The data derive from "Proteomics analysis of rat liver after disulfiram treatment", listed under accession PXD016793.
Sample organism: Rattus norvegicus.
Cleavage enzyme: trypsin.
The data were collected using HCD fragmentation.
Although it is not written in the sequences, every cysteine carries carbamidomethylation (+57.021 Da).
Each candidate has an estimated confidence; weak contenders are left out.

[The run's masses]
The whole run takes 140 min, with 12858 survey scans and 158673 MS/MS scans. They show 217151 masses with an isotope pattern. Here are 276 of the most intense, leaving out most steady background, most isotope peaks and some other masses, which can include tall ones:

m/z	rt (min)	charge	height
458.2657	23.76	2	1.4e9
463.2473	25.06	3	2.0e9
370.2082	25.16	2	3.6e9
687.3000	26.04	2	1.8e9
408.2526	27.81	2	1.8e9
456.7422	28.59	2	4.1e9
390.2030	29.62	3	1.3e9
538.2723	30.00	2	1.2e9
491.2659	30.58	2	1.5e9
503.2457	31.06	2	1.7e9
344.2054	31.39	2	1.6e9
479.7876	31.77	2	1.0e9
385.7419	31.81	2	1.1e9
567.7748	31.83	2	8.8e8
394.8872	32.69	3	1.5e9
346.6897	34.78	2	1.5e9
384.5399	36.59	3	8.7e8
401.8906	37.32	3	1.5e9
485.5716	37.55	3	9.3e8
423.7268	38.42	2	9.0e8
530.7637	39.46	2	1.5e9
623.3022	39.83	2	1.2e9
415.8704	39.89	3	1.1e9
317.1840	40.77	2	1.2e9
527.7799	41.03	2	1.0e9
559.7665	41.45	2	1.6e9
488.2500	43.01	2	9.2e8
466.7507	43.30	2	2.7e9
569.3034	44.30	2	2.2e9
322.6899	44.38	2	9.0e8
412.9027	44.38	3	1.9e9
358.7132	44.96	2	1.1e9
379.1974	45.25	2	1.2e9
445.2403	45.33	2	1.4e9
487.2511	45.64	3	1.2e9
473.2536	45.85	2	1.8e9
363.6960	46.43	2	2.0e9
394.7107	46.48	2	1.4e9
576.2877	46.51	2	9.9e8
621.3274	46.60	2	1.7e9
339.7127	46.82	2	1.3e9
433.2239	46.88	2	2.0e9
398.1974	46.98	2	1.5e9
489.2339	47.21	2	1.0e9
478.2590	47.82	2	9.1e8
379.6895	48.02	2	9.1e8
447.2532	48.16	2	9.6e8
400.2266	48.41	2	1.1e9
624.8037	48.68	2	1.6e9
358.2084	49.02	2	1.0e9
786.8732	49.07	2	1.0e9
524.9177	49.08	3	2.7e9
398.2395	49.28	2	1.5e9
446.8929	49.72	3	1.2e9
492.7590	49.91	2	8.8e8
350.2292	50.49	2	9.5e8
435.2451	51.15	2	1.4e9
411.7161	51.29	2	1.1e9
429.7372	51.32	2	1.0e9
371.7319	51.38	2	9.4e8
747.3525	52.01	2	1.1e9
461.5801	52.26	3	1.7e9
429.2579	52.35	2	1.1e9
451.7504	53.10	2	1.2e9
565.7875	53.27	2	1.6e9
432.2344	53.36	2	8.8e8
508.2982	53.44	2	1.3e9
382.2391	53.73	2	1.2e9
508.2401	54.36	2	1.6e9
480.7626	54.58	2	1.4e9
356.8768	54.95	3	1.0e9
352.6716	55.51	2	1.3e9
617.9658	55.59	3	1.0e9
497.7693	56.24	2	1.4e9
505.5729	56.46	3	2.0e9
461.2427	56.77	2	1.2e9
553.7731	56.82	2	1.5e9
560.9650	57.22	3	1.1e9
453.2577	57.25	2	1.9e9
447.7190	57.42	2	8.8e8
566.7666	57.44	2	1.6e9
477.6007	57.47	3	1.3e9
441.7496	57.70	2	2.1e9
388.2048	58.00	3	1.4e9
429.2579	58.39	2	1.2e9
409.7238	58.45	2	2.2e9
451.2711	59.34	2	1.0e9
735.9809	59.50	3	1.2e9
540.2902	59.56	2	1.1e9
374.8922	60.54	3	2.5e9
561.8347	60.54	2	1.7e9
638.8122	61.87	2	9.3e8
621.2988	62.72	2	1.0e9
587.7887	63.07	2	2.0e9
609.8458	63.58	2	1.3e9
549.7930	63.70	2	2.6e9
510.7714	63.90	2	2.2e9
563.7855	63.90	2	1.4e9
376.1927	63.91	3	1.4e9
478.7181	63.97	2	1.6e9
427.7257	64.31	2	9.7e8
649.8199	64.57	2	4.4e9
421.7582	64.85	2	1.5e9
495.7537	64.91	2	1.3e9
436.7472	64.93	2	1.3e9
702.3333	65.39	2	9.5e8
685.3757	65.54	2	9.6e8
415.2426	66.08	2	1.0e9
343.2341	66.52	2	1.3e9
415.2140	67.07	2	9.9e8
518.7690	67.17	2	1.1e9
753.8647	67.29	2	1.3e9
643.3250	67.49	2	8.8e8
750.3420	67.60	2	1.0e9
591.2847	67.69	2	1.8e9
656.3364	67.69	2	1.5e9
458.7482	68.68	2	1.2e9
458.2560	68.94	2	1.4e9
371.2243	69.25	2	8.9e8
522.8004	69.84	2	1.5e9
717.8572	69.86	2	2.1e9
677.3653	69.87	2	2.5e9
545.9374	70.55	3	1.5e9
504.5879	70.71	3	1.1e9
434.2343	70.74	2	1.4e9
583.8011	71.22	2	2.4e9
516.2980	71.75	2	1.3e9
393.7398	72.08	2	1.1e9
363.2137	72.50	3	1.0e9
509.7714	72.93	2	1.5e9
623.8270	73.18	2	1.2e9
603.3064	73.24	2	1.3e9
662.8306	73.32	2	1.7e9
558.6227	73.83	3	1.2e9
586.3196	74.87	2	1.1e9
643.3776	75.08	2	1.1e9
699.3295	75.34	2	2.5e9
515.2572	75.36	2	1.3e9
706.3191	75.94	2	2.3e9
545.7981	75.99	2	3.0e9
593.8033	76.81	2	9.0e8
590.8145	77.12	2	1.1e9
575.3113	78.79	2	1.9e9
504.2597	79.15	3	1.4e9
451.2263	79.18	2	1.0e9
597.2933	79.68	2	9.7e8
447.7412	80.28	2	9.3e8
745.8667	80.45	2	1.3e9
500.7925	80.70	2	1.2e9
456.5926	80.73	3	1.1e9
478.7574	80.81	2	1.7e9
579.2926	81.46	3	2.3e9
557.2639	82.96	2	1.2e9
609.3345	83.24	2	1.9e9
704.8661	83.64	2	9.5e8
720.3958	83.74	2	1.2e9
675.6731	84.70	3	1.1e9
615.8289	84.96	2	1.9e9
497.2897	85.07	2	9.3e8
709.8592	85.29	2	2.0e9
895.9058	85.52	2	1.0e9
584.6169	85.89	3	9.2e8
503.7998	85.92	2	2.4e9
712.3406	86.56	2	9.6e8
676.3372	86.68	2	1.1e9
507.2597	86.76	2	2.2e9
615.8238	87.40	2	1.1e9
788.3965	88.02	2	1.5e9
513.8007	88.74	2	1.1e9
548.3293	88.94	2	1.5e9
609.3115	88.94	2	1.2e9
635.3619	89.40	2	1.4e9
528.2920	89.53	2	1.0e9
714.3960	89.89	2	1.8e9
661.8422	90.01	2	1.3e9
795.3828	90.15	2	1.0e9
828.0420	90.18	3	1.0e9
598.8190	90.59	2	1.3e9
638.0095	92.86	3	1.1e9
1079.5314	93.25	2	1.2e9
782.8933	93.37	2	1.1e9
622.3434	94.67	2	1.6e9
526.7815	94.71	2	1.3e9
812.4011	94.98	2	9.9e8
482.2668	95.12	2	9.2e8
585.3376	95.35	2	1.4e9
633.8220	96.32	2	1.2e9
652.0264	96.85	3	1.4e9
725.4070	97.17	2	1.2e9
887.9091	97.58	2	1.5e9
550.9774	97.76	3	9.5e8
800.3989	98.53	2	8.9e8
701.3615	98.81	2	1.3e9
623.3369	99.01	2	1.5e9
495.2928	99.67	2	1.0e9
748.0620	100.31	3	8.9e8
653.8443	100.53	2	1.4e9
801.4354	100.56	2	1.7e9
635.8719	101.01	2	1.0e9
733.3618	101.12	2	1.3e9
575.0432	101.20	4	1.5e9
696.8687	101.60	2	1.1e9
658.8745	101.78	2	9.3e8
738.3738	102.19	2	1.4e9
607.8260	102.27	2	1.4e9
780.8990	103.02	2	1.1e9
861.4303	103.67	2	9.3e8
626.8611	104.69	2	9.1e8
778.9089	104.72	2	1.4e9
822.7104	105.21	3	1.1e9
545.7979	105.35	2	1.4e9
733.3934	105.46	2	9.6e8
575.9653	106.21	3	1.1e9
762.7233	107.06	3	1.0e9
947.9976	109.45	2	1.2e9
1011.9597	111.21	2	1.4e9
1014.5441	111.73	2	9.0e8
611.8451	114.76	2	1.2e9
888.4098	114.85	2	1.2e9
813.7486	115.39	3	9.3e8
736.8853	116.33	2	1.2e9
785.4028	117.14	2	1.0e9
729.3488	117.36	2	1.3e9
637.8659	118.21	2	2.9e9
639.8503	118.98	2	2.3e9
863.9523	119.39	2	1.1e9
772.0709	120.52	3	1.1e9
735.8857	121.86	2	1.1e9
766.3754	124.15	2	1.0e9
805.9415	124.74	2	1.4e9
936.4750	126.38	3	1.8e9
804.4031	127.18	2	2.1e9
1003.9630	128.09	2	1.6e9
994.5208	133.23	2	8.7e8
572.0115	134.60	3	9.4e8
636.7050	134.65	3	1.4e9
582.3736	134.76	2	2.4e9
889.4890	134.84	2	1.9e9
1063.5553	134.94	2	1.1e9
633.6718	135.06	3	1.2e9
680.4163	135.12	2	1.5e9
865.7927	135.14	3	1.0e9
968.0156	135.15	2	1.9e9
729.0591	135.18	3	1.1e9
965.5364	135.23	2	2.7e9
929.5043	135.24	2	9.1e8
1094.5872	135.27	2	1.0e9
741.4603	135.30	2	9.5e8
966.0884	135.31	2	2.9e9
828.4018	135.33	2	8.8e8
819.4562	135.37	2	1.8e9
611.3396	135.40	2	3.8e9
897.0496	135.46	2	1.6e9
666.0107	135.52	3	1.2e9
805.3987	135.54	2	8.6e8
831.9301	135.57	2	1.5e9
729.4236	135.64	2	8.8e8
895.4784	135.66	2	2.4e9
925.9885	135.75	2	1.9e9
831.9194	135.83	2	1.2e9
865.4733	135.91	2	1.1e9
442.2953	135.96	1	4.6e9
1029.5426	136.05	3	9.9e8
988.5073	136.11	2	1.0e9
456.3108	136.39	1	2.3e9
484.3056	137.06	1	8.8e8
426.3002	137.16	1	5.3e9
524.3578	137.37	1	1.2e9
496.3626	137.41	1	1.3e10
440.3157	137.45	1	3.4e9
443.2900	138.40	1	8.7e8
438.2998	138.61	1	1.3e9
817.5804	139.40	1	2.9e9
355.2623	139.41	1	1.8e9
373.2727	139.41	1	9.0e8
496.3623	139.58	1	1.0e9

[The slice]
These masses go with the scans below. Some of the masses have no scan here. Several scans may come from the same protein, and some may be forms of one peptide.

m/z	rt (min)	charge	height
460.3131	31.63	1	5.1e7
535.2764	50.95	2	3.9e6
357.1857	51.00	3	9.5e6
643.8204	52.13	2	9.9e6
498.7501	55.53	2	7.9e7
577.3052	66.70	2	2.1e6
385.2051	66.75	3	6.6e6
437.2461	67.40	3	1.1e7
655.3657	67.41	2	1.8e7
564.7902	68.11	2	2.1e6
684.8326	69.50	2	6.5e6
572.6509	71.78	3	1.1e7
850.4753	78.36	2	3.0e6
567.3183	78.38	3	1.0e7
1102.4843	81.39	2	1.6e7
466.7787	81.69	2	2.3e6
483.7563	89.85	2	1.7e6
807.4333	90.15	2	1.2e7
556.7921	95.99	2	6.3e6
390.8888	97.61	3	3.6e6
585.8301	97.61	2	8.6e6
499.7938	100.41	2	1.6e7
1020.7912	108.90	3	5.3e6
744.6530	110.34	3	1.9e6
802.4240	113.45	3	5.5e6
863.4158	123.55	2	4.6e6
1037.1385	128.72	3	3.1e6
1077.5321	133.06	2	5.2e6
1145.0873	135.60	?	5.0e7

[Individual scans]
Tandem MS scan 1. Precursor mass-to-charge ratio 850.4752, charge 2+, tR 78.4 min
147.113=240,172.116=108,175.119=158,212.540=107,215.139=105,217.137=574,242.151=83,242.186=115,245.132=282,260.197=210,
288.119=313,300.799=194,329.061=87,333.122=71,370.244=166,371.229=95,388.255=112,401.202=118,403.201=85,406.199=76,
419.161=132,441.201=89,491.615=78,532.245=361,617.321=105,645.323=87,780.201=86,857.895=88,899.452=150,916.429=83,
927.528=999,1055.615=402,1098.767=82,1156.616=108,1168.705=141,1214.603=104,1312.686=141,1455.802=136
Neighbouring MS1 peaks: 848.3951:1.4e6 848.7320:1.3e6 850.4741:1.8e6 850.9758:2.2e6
Peak labels:
147.113: y1 +K
260.197: y2 +L
388.255: y3 +Q
927.528: y9
1055.615: y10 +K
1168.705: y11 +I
245.132: b2 +MI
403.201: b4 +TG
532.245: b5 +E
645.323: b6 +I
1312.686: b13
242.186: y2-H2O
370.244: y3-H2O
371.229: y3-NH3
217.137: a2
215.139: int. IT
242.151: int. QL
288.119: int. TGE
401.202: int. ITGE
Candidate: MITGEIKPSAGQVQLK
Confidence: almost certain, 99%
Protein: ATP-binding cassette, subfamily A (ABC1), member 8a (Abca8a, D3ZCF8)

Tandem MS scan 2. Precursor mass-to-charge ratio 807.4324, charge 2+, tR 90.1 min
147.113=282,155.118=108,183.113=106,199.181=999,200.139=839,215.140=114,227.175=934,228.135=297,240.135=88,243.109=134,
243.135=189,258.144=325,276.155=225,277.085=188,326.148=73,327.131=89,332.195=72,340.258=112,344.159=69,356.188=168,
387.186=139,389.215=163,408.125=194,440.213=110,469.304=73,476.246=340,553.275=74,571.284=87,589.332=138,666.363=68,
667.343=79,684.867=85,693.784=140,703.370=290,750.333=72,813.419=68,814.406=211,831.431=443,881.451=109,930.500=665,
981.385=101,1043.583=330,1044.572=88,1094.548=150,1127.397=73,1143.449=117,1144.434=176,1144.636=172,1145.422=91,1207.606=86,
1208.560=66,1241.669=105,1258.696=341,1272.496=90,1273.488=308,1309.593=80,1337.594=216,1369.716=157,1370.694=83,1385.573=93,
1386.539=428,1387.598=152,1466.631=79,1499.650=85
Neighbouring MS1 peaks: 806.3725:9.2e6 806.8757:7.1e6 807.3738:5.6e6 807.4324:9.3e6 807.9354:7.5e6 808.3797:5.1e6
Peak labels:
147.113: y1 +K
332.195: y3 +GQ
389.215: y4 +G
476.246: y5 +S
589.332: y6 +L
703.370: y7 +N
831.431: y8 +Q
930.500: y9 +V
1043.583: y10 +L
1144.636: y11 +T
228.135: b2 +NI
356.188: b3 +Q
571.284: b5 +NT
258.144: y2-NH3
813.419: y8-H2O
814.406: y8-NH3
1369.716: y13-NH3
684.867: y13-H2O^2+
553.275: b5-H2O
666.363: b6-H2O
667.343: b6-NH3
200.139: a2
215.140: int. TL
243.109: int. QN
326.148: int. QNT-H2O
344.159: int. QNT
Candidate: NIQNTLVQNLSGGQK
Confidence: almost certain, 99%
Protein: ATP-binding cassette, subfamily A (ABC1), member 8a (Abca8a, D3ZCF8)

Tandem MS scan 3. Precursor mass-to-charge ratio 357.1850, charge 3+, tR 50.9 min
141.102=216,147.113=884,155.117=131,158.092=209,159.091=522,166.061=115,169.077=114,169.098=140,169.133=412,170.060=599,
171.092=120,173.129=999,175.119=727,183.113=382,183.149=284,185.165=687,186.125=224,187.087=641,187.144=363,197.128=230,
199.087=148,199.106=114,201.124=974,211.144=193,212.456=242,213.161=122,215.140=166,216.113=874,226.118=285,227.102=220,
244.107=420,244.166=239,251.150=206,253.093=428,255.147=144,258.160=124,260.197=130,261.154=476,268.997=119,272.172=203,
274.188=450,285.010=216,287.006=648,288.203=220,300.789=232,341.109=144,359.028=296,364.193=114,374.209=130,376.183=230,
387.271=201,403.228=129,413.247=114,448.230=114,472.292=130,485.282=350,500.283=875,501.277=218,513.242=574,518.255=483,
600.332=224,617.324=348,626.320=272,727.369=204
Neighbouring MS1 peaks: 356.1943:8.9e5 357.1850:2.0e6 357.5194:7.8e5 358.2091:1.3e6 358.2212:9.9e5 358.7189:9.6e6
Peak labels:
147.113: y1 +K
261.154: y2 +N
376.183: y3 +D
513.242: y4 +H
626.320: y5 +I
727.369: y6 +T
364.193: y6^2+
244.107: b2 +GW
216.113: a2
500.283: int. WVTI
159.091: imm. W
Candidate: GWVTIHDNK
Confidence: almost certain, 99%
Protein: ATP-binding cassette, subfamily A (ABC1), member 8a (Abca8a, D3ZCF8)

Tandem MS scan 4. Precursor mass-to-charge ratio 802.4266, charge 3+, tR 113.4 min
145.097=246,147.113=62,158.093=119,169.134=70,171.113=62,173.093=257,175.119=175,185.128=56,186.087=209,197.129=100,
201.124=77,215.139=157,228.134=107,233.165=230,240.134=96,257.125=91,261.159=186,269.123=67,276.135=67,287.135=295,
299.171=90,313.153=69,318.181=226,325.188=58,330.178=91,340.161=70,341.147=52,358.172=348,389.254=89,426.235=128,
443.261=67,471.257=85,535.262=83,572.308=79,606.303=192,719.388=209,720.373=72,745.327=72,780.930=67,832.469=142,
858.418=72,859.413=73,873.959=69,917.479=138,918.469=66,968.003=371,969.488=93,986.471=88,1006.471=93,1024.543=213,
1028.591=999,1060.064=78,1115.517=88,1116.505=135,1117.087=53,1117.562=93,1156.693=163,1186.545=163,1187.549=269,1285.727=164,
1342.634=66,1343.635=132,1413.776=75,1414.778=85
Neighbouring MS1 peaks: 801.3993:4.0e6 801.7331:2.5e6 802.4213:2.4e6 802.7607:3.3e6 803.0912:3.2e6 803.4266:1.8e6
Peak labels:
175.119: y1 +R
535.262: y4 +SCL
606.303: y5 +A
719.388: y6 +I
832.469: y7 +I
1028.591: y9 +PV
1156.693: y10 +K
1285.727: y11 +E
1413.776: y12 +Q
780.930: y13^2+ +F
873.959: y15^2+ +AD
917.479: y16^2+ +S
968.003: y17^2+ +T
1024.543: y18^2+ +L
1060.064: y19^2+ +A
1117.087: y20^2+ +N
173.093: b2 +TA
287.135: b3 +N
358.172: b4 +A
471.257: b5 +L
572.308: b6 +T
158.093: y1-NH3
269.123: b3-H2O
340.161: b4-H2O
341.147: b4-NH3
145.097: a2
330.178: a4
443.261: a5
169.134: int. PV-CO
185.128: int. AL
186.087: int. AN
197.129: int. PV
215.139: int. LT
257.125: int. ANA
276.135: int. FQ
299.171: int. NAL
1414.778: y12 isotope
Candidate: TANALTSADFQEKPVIIASCLR
Confidence: highly likely, 90%
Protein: ATP-binding cassette, subfamily A (ABC1), member 8a (Abca8a, D3ZCF8)

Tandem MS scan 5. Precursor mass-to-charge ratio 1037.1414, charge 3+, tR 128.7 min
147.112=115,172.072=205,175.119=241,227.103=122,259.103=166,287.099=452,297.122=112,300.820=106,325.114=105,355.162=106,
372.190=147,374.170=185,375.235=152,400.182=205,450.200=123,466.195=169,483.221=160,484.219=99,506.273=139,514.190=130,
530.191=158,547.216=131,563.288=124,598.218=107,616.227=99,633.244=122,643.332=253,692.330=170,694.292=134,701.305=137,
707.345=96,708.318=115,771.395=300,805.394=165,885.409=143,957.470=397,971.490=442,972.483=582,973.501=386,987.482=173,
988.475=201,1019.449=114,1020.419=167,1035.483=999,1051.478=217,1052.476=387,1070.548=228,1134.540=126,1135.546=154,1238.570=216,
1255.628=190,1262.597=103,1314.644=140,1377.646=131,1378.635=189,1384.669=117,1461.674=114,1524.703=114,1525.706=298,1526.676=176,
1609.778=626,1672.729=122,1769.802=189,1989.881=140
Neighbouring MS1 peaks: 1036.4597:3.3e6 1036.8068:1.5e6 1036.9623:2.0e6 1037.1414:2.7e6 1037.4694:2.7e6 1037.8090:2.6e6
Peak labels:
175.119: y1 +R
375.235: y3 +TV
506.273: y4 +M
643.332: y5 +H
771.395: y6 +Q
957.470: y7 +W
1070.548: y8 +L
1255.628: y10 +NA
1384.669: y11 +E
1609.778: y13 +PQ
805.394: y13^2+
1769.802: y14 +C
885.409: y14^2+
1989.881: y16 +GY
1238.570: y20^2+
172.072: b2 +GN
259.103: b3 +S
633.244: b7
514.190: b6-H2O
616.227: b7-NH3
355.162: int. PQE
374.170: int. PEF
Candidate: GNSTGDTPEFLGYCPQENALWQHMTVR as its M+1 isotope
Confidence: almost certain, 99%
Protein: ATP-binding cassette, subfamily A (ABC1), member 8a (Abca8a, D3ZCF8)

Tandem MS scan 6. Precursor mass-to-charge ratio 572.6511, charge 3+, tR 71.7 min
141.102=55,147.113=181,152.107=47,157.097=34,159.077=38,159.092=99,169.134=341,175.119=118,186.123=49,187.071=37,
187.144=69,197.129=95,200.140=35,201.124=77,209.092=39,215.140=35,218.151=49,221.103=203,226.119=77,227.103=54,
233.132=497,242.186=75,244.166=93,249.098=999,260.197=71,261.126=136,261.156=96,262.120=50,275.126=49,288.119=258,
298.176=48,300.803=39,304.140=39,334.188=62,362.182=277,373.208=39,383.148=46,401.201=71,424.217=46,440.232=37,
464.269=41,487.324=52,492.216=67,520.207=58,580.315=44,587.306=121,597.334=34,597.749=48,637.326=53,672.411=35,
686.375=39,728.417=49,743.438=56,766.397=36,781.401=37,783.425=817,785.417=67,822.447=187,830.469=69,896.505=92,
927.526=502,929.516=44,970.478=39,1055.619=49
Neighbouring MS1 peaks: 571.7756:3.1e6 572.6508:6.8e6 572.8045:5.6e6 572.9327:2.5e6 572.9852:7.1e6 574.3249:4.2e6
Compared with scan 1, the neutral mass is about 16.00 Da heavier. Recurring here: scan 1's y1, y2, y9 and y10. Shifted by that mass: scan 1's b2 to 261.126.
Peak labels:
147.113: y1 +K
260.197: y2 +L
487.324: y4 +VQ
244.166: y4^2+
672.411: y6 +GQ
743.438: y7 +A
830.469: y8 +S
927.526: y9 +P
464.269: y9^2+
1055.619: y10 +K
728.417: y14^2+
261.126: b2 +M(+15.99)I
785.417: b15^2+
242.186: y2-H2O
197.129: b2-CH4SO
298.176: b3-CH4SO
233.132: a2
288.119: int. TGE
401.201: int. ITGE
Candidate: M(+15.99)ITGEIKPSAGQVQLK
Confidence: almost certain, 99%
Protein: ATP-binding cassette, subfamily A (ABC1), member 8a (Abca8a, D3ZCF8)

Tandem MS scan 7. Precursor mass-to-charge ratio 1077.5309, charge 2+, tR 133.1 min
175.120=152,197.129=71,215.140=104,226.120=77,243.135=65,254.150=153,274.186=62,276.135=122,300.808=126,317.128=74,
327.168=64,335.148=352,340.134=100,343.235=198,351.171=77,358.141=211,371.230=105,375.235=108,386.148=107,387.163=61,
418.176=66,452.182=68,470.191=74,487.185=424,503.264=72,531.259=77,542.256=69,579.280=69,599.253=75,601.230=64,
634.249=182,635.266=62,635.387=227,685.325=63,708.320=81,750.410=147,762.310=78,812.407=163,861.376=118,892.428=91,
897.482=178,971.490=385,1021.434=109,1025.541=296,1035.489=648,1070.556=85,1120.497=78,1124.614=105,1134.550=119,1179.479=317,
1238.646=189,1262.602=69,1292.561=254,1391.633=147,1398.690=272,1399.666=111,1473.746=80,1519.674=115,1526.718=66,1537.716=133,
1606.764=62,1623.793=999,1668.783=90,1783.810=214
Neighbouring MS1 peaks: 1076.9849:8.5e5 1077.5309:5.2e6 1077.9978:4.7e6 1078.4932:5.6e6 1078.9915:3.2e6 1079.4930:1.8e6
Peak labels:
175.120: y1 +R
274.186: y2 +V
375.235: y3 +T
635.387: y5 +FL
750.410: y6 +D
897.482: y7 +F
1025.541: y8 +Q
1124.614: y9 +V
1238.646: y10 +N
1398.690: y11 +C
1526.718: y12 +Q
1623.793: y13 +P
812.407: y13^2+
1783.810: y14 +C
892.428: y14^2+
215.140: b2 +LT
371.230: b4 +GV
531.259: b5 +C
1519.674: b13
1606.764: y13-NH3
197.129: b2-H2O
254.150: b3-H2O
343.235: a4
503.264: a5
226.120: int. PQ
276.135: int. QF
317.128: int. GVC
386.148: int. CPQ
418.176: int. TGVC
Candidate: LTGVCPQCNVQFDFLTVR
Confidence: almost certain, 99%
Protein: ATP-binding cassette, subfamily A (ABC1), member 8a (Abca8a, D3ZCF8)

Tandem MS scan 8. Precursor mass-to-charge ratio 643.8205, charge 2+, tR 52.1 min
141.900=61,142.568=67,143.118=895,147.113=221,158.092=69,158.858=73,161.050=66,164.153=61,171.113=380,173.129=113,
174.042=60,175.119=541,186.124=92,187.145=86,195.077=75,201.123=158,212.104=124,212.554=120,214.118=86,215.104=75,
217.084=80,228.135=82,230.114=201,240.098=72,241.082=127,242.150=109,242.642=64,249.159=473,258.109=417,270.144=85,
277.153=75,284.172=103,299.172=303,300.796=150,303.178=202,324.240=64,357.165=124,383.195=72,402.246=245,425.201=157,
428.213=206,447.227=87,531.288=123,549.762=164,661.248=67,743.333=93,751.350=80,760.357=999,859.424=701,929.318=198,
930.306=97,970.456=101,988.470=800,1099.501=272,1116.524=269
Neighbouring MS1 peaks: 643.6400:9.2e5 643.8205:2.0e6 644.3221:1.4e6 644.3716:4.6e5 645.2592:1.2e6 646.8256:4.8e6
Peak labels:
175.119: y1 +R
303.178: y2 +Q
402.246: y3 +V
531.288: y4 +E
760.357: y6 +DN
859.424: y7 +V
988.470: y8 +E
1116.524: y9 +Q
171.113: b2 +GI
299.172: b3 +Q
428.213: b4 +E
158.092: y1-NH3
743.333: y6-NH3
970.456: y8-H2O
1099.501: y9-NH3
549.762: y9-H2O^2+
143.118: a2
215.104: int. VD
228.135: int. VQ
230.114: int. QE-CO
240.098: int. QE-H2O
242.150: int. IQ
258.109: int. QE
Candidate: GIQEVDNEVQR
Confidence: almost certain, 99%
Protein: ATP-binding cassette, subfamily A (ABC1), member 8a (Abca8a, D3ZCF8)

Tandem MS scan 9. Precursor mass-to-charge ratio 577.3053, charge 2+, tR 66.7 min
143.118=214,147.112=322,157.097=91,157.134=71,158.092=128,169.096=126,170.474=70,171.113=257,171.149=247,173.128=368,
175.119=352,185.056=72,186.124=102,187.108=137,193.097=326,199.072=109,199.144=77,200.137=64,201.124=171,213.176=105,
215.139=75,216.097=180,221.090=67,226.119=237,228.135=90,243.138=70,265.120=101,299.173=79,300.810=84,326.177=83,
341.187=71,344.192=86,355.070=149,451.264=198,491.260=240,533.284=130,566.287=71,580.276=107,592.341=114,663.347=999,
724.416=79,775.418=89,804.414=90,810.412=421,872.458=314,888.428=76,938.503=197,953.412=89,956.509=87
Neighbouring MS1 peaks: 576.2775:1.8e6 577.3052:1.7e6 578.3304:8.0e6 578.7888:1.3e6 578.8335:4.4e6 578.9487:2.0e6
Peak labels:
175.119: y1 +R
451.264: y3 +LY
566.287: y4 +D
663.347: y5 +P
810.412: y6 +F
938.503: y7 +K
216.097: b2 +TN
344.192: b3 +K
491.260: b4 +F
158.092: y1-NH3
199.072: b2-NH3
326.177: b3-H2O
Candidate: TNKFPDLYR
Confidence: almost certain, 99%
Protein: ATP-binding cassette, subfamily A (ABC1), member 8a (Abca8a, D3ZCF8)

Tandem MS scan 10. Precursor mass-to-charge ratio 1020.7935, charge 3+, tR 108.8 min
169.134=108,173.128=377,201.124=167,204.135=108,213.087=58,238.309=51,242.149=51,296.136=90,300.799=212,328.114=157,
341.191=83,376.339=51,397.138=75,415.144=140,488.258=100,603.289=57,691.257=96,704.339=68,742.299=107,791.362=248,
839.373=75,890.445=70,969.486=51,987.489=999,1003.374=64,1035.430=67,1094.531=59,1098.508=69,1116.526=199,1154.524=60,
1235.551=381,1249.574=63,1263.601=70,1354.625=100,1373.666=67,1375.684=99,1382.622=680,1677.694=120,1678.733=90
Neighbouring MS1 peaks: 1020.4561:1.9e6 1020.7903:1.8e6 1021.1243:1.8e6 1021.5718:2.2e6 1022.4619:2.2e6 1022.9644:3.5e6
Peak labels:
204.135: y2 +GK
341.191: y3 +H
488.258: y4 +F
603.289: y5 +D
704.339: y6 +T
791.362: y7 +S
890.445: y8 +V
987.489: y9 +P
1116.526: y10 +E
1263.601: y11 +F
839.373: y15^2+
201.124: b2 +TV
1235.551: b10
1382.622: b11 +F
969.486: y9-H2O
1098.508: y10-H2O
173.128: a2
1354.625: a11
213.087: int. PD
328.114: int. PDD
415.144: int. PDDS
691.257: int. PDDSFE
Candidate: TVLDNERDYEFPDDSFEPVSTDFHGK as its M+1 isotope
Confidence: almost certain, 99%
Protein: ATP-binding cassette, subfamily A (ABC1), member 8a (Abca8a, D3ZCF8)

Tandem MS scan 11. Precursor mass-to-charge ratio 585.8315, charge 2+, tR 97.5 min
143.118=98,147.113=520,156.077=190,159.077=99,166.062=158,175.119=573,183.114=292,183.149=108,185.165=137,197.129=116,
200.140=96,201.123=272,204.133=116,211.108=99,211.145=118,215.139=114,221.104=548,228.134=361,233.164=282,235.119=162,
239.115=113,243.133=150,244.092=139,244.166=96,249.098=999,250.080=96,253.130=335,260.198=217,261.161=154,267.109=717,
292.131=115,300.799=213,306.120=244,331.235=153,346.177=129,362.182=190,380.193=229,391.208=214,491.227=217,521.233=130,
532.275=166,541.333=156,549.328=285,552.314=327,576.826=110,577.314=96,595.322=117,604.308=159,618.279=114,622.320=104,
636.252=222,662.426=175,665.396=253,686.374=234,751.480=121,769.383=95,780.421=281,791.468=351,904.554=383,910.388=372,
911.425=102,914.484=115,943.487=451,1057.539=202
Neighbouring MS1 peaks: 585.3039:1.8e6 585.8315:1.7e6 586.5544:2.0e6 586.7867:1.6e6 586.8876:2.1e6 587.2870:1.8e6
Peak labels:
147.113: y1 +K
260.198: y2 +I
331.235: y3 +A
662.426: y6 +IFA
791.468: y7 +E
904.554: y8 +L
267.109: b2 +EH
380.193: b3 +L
622.320: b5 +EI
769.383: b6 +F
249.098: b2-H2O
362.182: b3-H2O
491.227: b4-H2O
604.308: b5-H2O
239.115: a2
576.826: precursor-H2O^2+
577.314: precursor-NH3^2+
Candidate: EHLEIFAAIK
Confidence: almost certain, 99%
Protein: ATP-binding cassette, subfamily A (ABC1), member 8a (Abca8a, D3ZCF8)

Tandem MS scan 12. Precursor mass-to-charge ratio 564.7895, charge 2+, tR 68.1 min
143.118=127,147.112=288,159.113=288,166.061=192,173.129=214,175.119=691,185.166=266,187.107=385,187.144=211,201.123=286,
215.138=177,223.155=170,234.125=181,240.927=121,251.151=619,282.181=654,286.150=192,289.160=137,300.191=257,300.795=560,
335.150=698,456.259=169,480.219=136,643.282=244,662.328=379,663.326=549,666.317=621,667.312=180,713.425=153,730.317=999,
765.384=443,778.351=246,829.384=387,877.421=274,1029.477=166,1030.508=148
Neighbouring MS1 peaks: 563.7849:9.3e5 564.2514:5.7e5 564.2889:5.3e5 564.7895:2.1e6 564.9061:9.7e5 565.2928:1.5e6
Peak labels:
175.119: y1 +R
480.219: y4 +M(+15.99)TG
643.282: y5 +Y
730.317: y6 +S
829.384: y7 +V
187.107: b2 +VS
300.191: b3 +L
666.317: y6-CH4SO
765.384: y7-CH4SO
282.181: b3-H2O
159.113: a2
Candidate: VSLVSYM(+15.99)TGR
Confidence: almost certain, 99%
Protein: ATP-binding cassette, subfamily A (ABC1), member 8a (Abca8a, D3ZCF8)

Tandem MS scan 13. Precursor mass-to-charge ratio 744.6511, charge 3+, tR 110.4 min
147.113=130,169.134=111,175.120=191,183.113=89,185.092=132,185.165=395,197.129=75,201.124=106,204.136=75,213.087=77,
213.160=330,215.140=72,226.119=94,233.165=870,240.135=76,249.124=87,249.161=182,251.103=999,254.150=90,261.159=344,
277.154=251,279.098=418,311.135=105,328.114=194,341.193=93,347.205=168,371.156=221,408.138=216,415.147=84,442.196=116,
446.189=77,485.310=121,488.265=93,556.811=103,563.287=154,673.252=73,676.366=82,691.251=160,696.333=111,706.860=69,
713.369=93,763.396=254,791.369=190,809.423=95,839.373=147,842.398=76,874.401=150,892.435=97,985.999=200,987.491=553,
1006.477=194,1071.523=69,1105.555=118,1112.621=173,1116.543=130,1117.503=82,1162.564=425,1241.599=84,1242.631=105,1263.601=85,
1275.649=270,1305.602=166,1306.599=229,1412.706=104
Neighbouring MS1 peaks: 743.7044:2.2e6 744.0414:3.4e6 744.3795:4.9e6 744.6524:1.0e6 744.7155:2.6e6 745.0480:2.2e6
Peak labels:
147.113: y1 +K
204.136: y2 +G
341.193: y3 +H
488.265: y4 +F
791.369: y7 +STD
987.491: y9 +PV
1116.543: y10 +E
1263.601: y11 +F
839.373: y15^2+
279.098: b2 +DY
408.138: b3 +E
251.103: a2
328.114: int. PDD
415.147: int. PDDS
Candidate: DYEFPDDSFEPVSTDFHGK
Confidence: almost certain, 99%
Protein: ATP-binding cassette, subfamily A (ABC1), member 8a (Abca8a, D3ZCF8)

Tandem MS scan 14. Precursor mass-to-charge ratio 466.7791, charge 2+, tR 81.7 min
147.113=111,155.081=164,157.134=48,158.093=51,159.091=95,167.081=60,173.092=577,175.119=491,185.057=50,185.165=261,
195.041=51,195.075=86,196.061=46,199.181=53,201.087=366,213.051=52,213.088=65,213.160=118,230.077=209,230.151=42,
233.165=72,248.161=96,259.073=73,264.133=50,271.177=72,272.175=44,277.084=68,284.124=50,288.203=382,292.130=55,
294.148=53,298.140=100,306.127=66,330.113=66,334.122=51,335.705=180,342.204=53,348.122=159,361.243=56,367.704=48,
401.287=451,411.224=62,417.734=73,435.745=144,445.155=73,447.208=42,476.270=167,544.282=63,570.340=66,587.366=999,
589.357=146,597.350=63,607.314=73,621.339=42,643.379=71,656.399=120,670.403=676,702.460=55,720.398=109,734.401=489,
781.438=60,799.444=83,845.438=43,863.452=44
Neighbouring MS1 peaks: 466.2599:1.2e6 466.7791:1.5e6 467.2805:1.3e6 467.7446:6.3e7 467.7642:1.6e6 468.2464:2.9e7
Peak labels:
147.113: y1 +K
294.148: y2 +M(+15.99)
607.314: y5 +ALE
720.398: y6 +L
213.160: b2 +VL
230.151: y2-CH4SO
656.399: y6-CH4SO
185.165: a2
Candidate: VLLALEM(+15.99)K
Confidence: highly likely, 90%
Protein: ATP-binding cassette, subfamily A (ABC1), member 8a (Abca8a, D3ZCF8)
Another precursor seems to contribute: AEM(+15.99)WLIR [z=2] - y1 175.119, b2 201.087, y2 288.203, b3 348.122, y3 401.287, y4 587.366, y5 734.401

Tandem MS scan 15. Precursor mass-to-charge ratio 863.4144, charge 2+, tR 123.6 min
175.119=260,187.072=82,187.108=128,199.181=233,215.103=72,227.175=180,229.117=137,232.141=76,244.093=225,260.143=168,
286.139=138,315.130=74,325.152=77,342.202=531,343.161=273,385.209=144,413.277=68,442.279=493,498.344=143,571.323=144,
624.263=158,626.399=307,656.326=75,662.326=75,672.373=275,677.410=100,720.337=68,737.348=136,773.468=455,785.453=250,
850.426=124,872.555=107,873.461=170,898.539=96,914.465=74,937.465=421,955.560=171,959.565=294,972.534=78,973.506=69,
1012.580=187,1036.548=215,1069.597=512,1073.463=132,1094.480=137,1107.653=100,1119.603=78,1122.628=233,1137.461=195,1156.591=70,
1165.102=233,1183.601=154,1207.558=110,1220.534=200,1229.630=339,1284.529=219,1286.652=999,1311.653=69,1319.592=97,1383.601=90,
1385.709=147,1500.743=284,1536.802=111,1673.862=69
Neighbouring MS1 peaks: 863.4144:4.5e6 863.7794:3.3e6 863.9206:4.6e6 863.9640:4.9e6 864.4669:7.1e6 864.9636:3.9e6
Peak labels:
624.263: y5
737.348: y6 +L
850.426: y7 +L
937.465: y8 +S
1183.601: y10 +FV
1311.653: y11 +Q
656.326: y11^2+
229.117: b2 +LD
286.139: b3 +G
873.461: y8-CH4SO
972.534: y9-CH4SO
1119.603: y10-CH4SO
Candidate: LDGEQFVSLLNEM(+15.99)SK
Confidence: highly likely, 90%
Protein: ATP-binding cassette, subfamily A (ABC1), member 8a (Abca8a, D3ZCF8)
Another precursor seems to contribute: ILDVGCGGGLLTEPLGR [z=2] - y1 175.119, b2 227.175, y2 232.141, b3 342.202, y4 442.279, y7 785.453, y9 955.560, y10 1012.580, y11 1069.597, b12 1156.591, y12 1229.630, y13 1286.652, y14 1385.709, y15 1500.743

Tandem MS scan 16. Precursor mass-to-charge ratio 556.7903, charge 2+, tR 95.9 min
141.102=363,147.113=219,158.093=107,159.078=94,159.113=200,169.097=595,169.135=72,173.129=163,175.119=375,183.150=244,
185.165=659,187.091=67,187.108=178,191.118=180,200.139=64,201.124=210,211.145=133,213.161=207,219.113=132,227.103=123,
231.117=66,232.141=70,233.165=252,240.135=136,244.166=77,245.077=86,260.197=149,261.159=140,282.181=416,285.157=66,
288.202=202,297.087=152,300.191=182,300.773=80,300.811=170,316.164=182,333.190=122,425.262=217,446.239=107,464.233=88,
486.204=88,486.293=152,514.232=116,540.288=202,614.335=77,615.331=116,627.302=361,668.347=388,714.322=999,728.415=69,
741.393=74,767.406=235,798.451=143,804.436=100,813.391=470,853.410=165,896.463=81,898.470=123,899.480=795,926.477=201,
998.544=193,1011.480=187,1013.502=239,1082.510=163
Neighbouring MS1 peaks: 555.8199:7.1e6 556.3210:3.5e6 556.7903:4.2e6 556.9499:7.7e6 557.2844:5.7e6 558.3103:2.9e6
Relative to scan 12, this peptide measures about 16.00 Da lighter. The peaks in common include scan 12's b2, b3 and y1. Moved by the same mass: scan 12's y6 to 714.322, y7 to 813.391.
Peak labels:
175.119: y1 +R
232.141: y2 +G
333.190: y3 +T
464.233: y4 +M
627.302: y5 +Y
714.322: y6 +S
813.391: y7 +V
926.477: y8 +L
1013.502: y9 +S
187.108: b2 +VS
300.191: b3 +L
486.293: b5 +VS
158.093: y1-NH3
316.164: y3-NH3
169.097: b2-H2O
282.181: b3-H2O
159.113: a2
Candidate: VSLVSYMTGR
Confidence: almost certain, 99%
Protein: ATP-binding cassette, subfamily A (ABC1), member 8a (Abca8a, D3ZCF8)
Another precursor seems to contribute: APAFLSADEVQDHLR [z=3] - b3 240.135, y2 288.202, y3 425.262, y4 540.288, y5 668.347, y7 896.463

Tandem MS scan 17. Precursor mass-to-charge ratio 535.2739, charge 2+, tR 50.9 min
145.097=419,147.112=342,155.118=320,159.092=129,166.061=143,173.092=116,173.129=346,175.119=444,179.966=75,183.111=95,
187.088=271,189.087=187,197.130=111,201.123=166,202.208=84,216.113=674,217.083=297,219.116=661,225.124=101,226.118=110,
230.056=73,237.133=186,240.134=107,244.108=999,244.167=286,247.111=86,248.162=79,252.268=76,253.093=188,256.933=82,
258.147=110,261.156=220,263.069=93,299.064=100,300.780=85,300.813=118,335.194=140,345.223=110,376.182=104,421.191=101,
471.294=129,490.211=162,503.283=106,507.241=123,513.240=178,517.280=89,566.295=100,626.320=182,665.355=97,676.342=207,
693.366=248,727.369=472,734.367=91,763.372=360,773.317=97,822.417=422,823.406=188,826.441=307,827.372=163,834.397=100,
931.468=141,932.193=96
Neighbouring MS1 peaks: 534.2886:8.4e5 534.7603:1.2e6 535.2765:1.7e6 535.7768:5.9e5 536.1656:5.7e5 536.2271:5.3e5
Same neutral mass as scan 3, at another charge and at about the same time. The peaks in common include scan 3's b2, y1, y2, y3, y4, y5 and y6.
Peak labels:
147.112: y1 +K
261.156: y2 +N
376.182: y3 +D
513.240: y4 +H
626.320: y5 +I
727.369: y6 +T
826.441: y7 +V
244.108: b2 +GW
216.113: a2
159.092: imm. W
Candidate: GWVTIHDNK
Confidence: almost certain, 99%
Protein: ATP-binding cassette, subfamily A (ABC1), member 8a (Abca8a, D3ZCF8)

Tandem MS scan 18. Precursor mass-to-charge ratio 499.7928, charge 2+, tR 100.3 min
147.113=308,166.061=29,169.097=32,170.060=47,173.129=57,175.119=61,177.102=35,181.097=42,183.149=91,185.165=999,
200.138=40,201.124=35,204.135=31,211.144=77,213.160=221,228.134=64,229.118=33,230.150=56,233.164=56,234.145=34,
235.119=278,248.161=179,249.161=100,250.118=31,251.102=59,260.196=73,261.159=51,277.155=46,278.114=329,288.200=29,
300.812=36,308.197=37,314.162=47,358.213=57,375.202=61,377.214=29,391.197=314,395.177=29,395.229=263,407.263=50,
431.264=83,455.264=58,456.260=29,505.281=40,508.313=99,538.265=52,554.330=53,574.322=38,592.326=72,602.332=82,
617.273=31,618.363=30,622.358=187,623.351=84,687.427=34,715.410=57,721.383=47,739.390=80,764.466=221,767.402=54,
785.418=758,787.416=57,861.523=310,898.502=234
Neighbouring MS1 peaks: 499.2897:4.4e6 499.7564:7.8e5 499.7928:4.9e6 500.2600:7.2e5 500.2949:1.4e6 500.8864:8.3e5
Peak labels:
147.113: y1 +K
260.196: y2 +L
407.263: y3 +F
554.330: y4 +F
764.466: y6 +PL
861.523: y7 +P
431.264: y7^2+
235.119: b2 +HP
592.326: b5 +PLF
739.390: b6 +F
314.162: b3-H2O
721.383: b6-H2O
308.197: int. PPL
358.213: int. PLF
455.264: int. PPLF
505.281: int. PLFF
602.332: int. PPLFF
618.363: int. PLFFL
Candidate: HPPLFFLK
Confidence: almost certain, 99%
Protein: ATP-binding cassette, subfamily A (ABC1), member 8a (Abca8a, D3ZCF8)

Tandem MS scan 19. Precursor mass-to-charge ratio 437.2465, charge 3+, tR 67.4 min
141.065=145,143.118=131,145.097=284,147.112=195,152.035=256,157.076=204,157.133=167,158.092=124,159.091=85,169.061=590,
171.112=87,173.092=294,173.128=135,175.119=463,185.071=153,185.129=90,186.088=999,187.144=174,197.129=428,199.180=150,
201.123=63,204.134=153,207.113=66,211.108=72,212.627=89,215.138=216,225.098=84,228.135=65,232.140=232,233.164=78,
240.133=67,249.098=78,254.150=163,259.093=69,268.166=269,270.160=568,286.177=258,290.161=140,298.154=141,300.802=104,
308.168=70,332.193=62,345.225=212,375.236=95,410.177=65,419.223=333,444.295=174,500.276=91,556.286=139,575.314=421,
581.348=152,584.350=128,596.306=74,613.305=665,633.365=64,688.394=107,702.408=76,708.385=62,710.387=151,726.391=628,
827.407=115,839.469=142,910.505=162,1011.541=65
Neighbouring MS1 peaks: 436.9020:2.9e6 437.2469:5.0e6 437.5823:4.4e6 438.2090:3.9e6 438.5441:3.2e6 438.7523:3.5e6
Peak labels:
147.112: y1 +K
204.134: y2 +G
332.193: y4 +GA
419.223: y5 +S
556.286: y6 +H
613.305: y7 +G
726.391: y8 +L
839.469: y9 +I
910.505: y10 +A
1011.541: y11 +T
186.088: b2 +GQ
584.350: b6
298.154: y7-H2O^2+
708.385: y8-H2O
169.061: b2-NH3
158.092: a2
268.166: int. ITA-H2O
286.177: int. ITA
Candidate: GQITAILGHSGAGK
Confidence: more likely than not, 80%
Next best: GQITALLGHSGAGK (less likely, 15%)
These differ only by I and L, which have the same mass.
Protein: ATP-binding cassette, subfamily A (ABC1), member 8a (Abca8a, D3ZCF8)

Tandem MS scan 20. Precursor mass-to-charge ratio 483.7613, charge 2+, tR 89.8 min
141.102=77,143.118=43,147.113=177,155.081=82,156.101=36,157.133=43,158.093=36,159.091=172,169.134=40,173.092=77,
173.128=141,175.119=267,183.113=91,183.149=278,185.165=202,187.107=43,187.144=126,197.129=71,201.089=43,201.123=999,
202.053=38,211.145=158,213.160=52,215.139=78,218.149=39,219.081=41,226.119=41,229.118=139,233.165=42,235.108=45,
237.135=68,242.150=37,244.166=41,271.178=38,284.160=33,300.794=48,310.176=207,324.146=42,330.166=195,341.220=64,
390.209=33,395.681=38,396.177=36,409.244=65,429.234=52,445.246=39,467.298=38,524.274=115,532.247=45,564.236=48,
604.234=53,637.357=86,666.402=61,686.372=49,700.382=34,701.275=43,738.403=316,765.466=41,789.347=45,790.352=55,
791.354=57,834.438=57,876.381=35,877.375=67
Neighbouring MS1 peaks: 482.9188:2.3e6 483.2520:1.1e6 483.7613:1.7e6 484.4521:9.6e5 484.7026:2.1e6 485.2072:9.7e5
Peak labels:
147.113: y1 +K
310.176: y2 +Y
409.244: y3 +V
524.274: y4 +D
637.357: y5 +L
738.403: y6 +T
229.118: b2 +DL
330.166: b3 +T
201.123: a2
429.234: int. TLDV
Candidate: DLTLDVYK
Confidence: almost certain, 99%
Protein: ATP-binding cassette, subfamily A (ABC1), member 8a (Abca8a, D3ZCF8)

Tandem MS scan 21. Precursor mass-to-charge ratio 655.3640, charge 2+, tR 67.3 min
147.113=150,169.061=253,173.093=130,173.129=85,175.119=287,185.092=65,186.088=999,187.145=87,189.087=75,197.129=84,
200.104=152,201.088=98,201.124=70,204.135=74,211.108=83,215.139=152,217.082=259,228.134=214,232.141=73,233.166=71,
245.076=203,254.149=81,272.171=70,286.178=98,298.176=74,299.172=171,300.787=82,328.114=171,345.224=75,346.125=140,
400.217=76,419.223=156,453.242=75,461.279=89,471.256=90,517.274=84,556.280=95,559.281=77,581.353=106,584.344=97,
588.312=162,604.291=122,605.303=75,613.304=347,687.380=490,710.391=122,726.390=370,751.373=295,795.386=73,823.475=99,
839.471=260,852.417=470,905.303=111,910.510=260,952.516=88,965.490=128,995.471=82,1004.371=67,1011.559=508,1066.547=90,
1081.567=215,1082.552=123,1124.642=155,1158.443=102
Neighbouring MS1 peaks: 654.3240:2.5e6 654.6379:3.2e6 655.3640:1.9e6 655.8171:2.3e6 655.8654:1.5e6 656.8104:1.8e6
Peak labels:
147.113: y1 +K
204.135: y2 +G
419.223: y5 +SGA
556.280: y6 +H
613.304: y7 +G
726.390: y8 +L
839.471: y9 +I
910.510: y10 +A
1011.559: y11 +T
1124.642: y12 +I
186.088: b2 +GQ
299.172: b3 +I
400.217: b4 +T
471.256: b5 +A
584.344: b6 +I
169.061: b2-NH3
453.242: b5-H2O
286.178: int. ITA
Candidate: GQITAILGHSGAGK
Confidence: more likely than not, 80%
Next best: GQITALLGHSGAGK (less likely, 15%)
These differ only by I and L, which have the same mass.
Protein: ATP-binding cassette, subfamily A (ABC1), member 8a (Abca8a, D3ZCF8)
Another precursor seems to contribute: DETLTYAQVDR [z=2] - y1 175.119, b2 245.076, b3 346.125, y4 517.274, y5 588.312, y6 751.373, y7 852.417, y9 1066.547

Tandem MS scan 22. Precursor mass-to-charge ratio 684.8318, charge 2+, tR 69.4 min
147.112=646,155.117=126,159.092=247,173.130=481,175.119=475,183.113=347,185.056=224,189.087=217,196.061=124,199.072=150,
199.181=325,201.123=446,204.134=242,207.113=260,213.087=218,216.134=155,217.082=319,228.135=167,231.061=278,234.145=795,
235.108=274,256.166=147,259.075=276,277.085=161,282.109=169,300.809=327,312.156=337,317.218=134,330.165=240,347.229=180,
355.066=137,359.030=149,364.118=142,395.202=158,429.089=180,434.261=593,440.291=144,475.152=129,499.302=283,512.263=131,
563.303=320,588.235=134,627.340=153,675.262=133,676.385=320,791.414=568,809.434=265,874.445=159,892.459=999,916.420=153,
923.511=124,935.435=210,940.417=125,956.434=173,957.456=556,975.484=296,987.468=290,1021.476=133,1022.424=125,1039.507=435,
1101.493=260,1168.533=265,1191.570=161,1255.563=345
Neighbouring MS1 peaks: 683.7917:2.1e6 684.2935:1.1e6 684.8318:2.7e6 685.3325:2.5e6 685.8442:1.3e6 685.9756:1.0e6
Peak labels:
147.112: y1 +K
234.145: y2 +S
347.229: y3 +I
434.261: y4 +S
563.303: y5 +E
676.385: y6 +L
791.414: y7 +D
892.459: y8 +T
1039.507: y9 +M(+15.99)
1168.533: y10 +E
1255.563: y11 +S
201.123: b2 +LS
330.165: b3 +E
1022.424: b9
216.134: y2-H2O
874.445: y8-H2O
1021.476: y9-H2O
1191.570: y11-CH4SO
183.113: b2-H2O
312.156: b3-H2O
675.262: b6-H2O
173.130: a2
189.087: int. SE-CO
199.072: int. SE-H2O
217.082: int. SE
259.075: int. EM(+15.99)-H2O
277.085: int. EM(+15.99)
364.118: int. SEM(+15.99)
Candidate: LSEM(+15.99)TDLESISK
Confidence: almost certain, 99%
Protein: ATP-binding cassette, subfamily A (ABC1), member 8a (Abca8a, D3ZCF8)

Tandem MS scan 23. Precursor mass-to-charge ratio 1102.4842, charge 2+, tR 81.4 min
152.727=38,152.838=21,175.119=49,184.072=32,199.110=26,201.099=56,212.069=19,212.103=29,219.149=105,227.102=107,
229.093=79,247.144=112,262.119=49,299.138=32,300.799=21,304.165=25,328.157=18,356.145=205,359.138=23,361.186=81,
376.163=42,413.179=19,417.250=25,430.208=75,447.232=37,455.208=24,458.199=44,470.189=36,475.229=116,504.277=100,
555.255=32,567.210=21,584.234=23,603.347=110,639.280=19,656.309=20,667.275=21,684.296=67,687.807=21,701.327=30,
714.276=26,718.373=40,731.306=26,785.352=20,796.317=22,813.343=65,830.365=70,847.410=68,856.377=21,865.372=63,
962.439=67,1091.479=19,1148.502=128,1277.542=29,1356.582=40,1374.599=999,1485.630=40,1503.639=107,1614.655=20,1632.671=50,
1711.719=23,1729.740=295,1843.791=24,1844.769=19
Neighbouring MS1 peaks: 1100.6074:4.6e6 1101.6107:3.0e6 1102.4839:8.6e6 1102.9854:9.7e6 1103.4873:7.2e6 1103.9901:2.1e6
Peak labels:
175.119: y1 +R
304.165: y2 +E
417.250: y3 +L
504.277: y4 +S
603.347: y5 +V
718.373: y6 +D
847.410: y7 +E
962.439: y8 +D
1091.479: y9 +E
1148.502: y10 +G
1277.542: y11 +E
639.280: y11^2+
1374.599: y12 +P
687.807: y12^2+
1503.639: y13 +E
1632.671: y14 +E
1729.740: y15 +P
865.372: y15^2+
1843.791: y16 +N
247.144: b2 +VF
361.186: b3 +N
475.229: b4 +N
701.327: b6 +PE
830.365: b7 +E
1356.582: y12-H2O
1485.630: y13-H2O
1614.655: y14-H2O
1711.719: y15-H2O
856.377: y15-H2O^2+
458.199: b4-NH3
555.255: b5-NH3
684.296: b6-NH3
813.343: b7-NH3
219.149: a2
447.232: a4
201.099: int. NN-CO
212.103: int. NP
227.102: int. PE
229.093: int. NN
262.119: int. FN
356.145: int. PEE
376.163: int. FNN
470.189: int. NPEE
Candidate: VFNNPEEPEGEDEDVSLER
Confidence: almost certain, 99%
Protein: ATP-binding cassette, subfamily A (ABC1), member 8a (Abca8a, D3ZCF8)

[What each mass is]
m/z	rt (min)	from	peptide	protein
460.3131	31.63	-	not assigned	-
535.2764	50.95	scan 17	GWVTIHDNK	Abca8a
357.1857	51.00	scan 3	GWVTIHDNK	Abca8a
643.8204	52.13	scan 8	GIQEVDNEVQR	Abca8a
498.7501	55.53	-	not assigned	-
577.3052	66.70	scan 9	TNKFPDLYR	Abca8a
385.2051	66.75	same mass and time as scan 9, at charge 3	TNKFPDLYR	Abca8a
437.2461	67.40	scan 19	GQITAILGHSGAGK (I or L uncertain)	Abca8a
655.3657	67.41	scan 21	GQITAILGHSGAGK (I or L uncertain)	Abca8a
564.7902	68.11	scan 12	VSLVSYM(+15.99)TGR	Abca8a
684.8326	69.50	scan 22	LSEM(+15.99)TDLESISK	Abca8a
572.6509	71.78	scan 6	M(+15.99)ITGEIKPSAGQVQLK	Abca8a
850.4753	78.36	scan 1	MITGEIKPSAGQVQLK	Abca8a
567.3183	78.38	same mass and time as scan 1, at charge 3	MITGEIKPSAGQVQLK	Abca8a
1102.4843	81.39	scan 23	VFNNPEEPEGEDEDVSLER	Abca8a
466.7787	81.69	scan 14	VLLALEM(+15.99)K	Abca8a
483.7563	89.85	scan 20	DLTLDVYK	Abca8a
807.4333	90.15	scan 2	NIQNTLVQNLSGGQK	Abca8a
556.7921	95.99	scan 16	VSLVSYMTGR	Abca8a
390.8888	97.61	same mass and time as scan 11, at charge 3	EHLEIFAAIK	Abca8a
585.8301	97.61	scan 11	EHLEIFAAIK	Abca8a
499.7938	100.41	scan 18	HPPLFFLK	Abca8a
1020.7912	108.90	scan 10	TVLDNERDYEFPDDSFEPVSTDFHGK as its M+1 isotope	Abca8a
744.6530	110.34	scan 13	DYEFPDDSFEPVSTDFHGK	Abca8a
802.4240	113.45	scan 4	TANALTSADFQEKPVIIASCLR	Abca8a
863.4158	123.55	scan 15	LDGEQFVSLLNEM(+15.99)SK	Abca8a
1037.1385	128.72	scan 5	GNSTGDTPEFLGYCPQENALWQHMTVR as its M+1 isotope	Abca8a
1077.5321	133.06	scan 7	LTGVCPQCNVQFDFLTVR	Abca8a
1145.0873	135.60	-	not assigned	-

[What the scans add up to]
- Scans 1, 2, 3, 4, 5, 6, 7, 8, 9, 10, 11, 12, 13, 14, 15, 16, 17, 18, 19, 20, 21, 22 and 23: 19 peptides of ATP-binding cassette, subfamily A (ABC1), member 8a (Abca8a, D3ZCF8). These scans cover residues 102-111, 438-445, 458-483, 507-528, 544-582, 593-626, 759-767, 821-835, 1247-1265, 1268-1289 and 1338-1390 of its 1624 residues.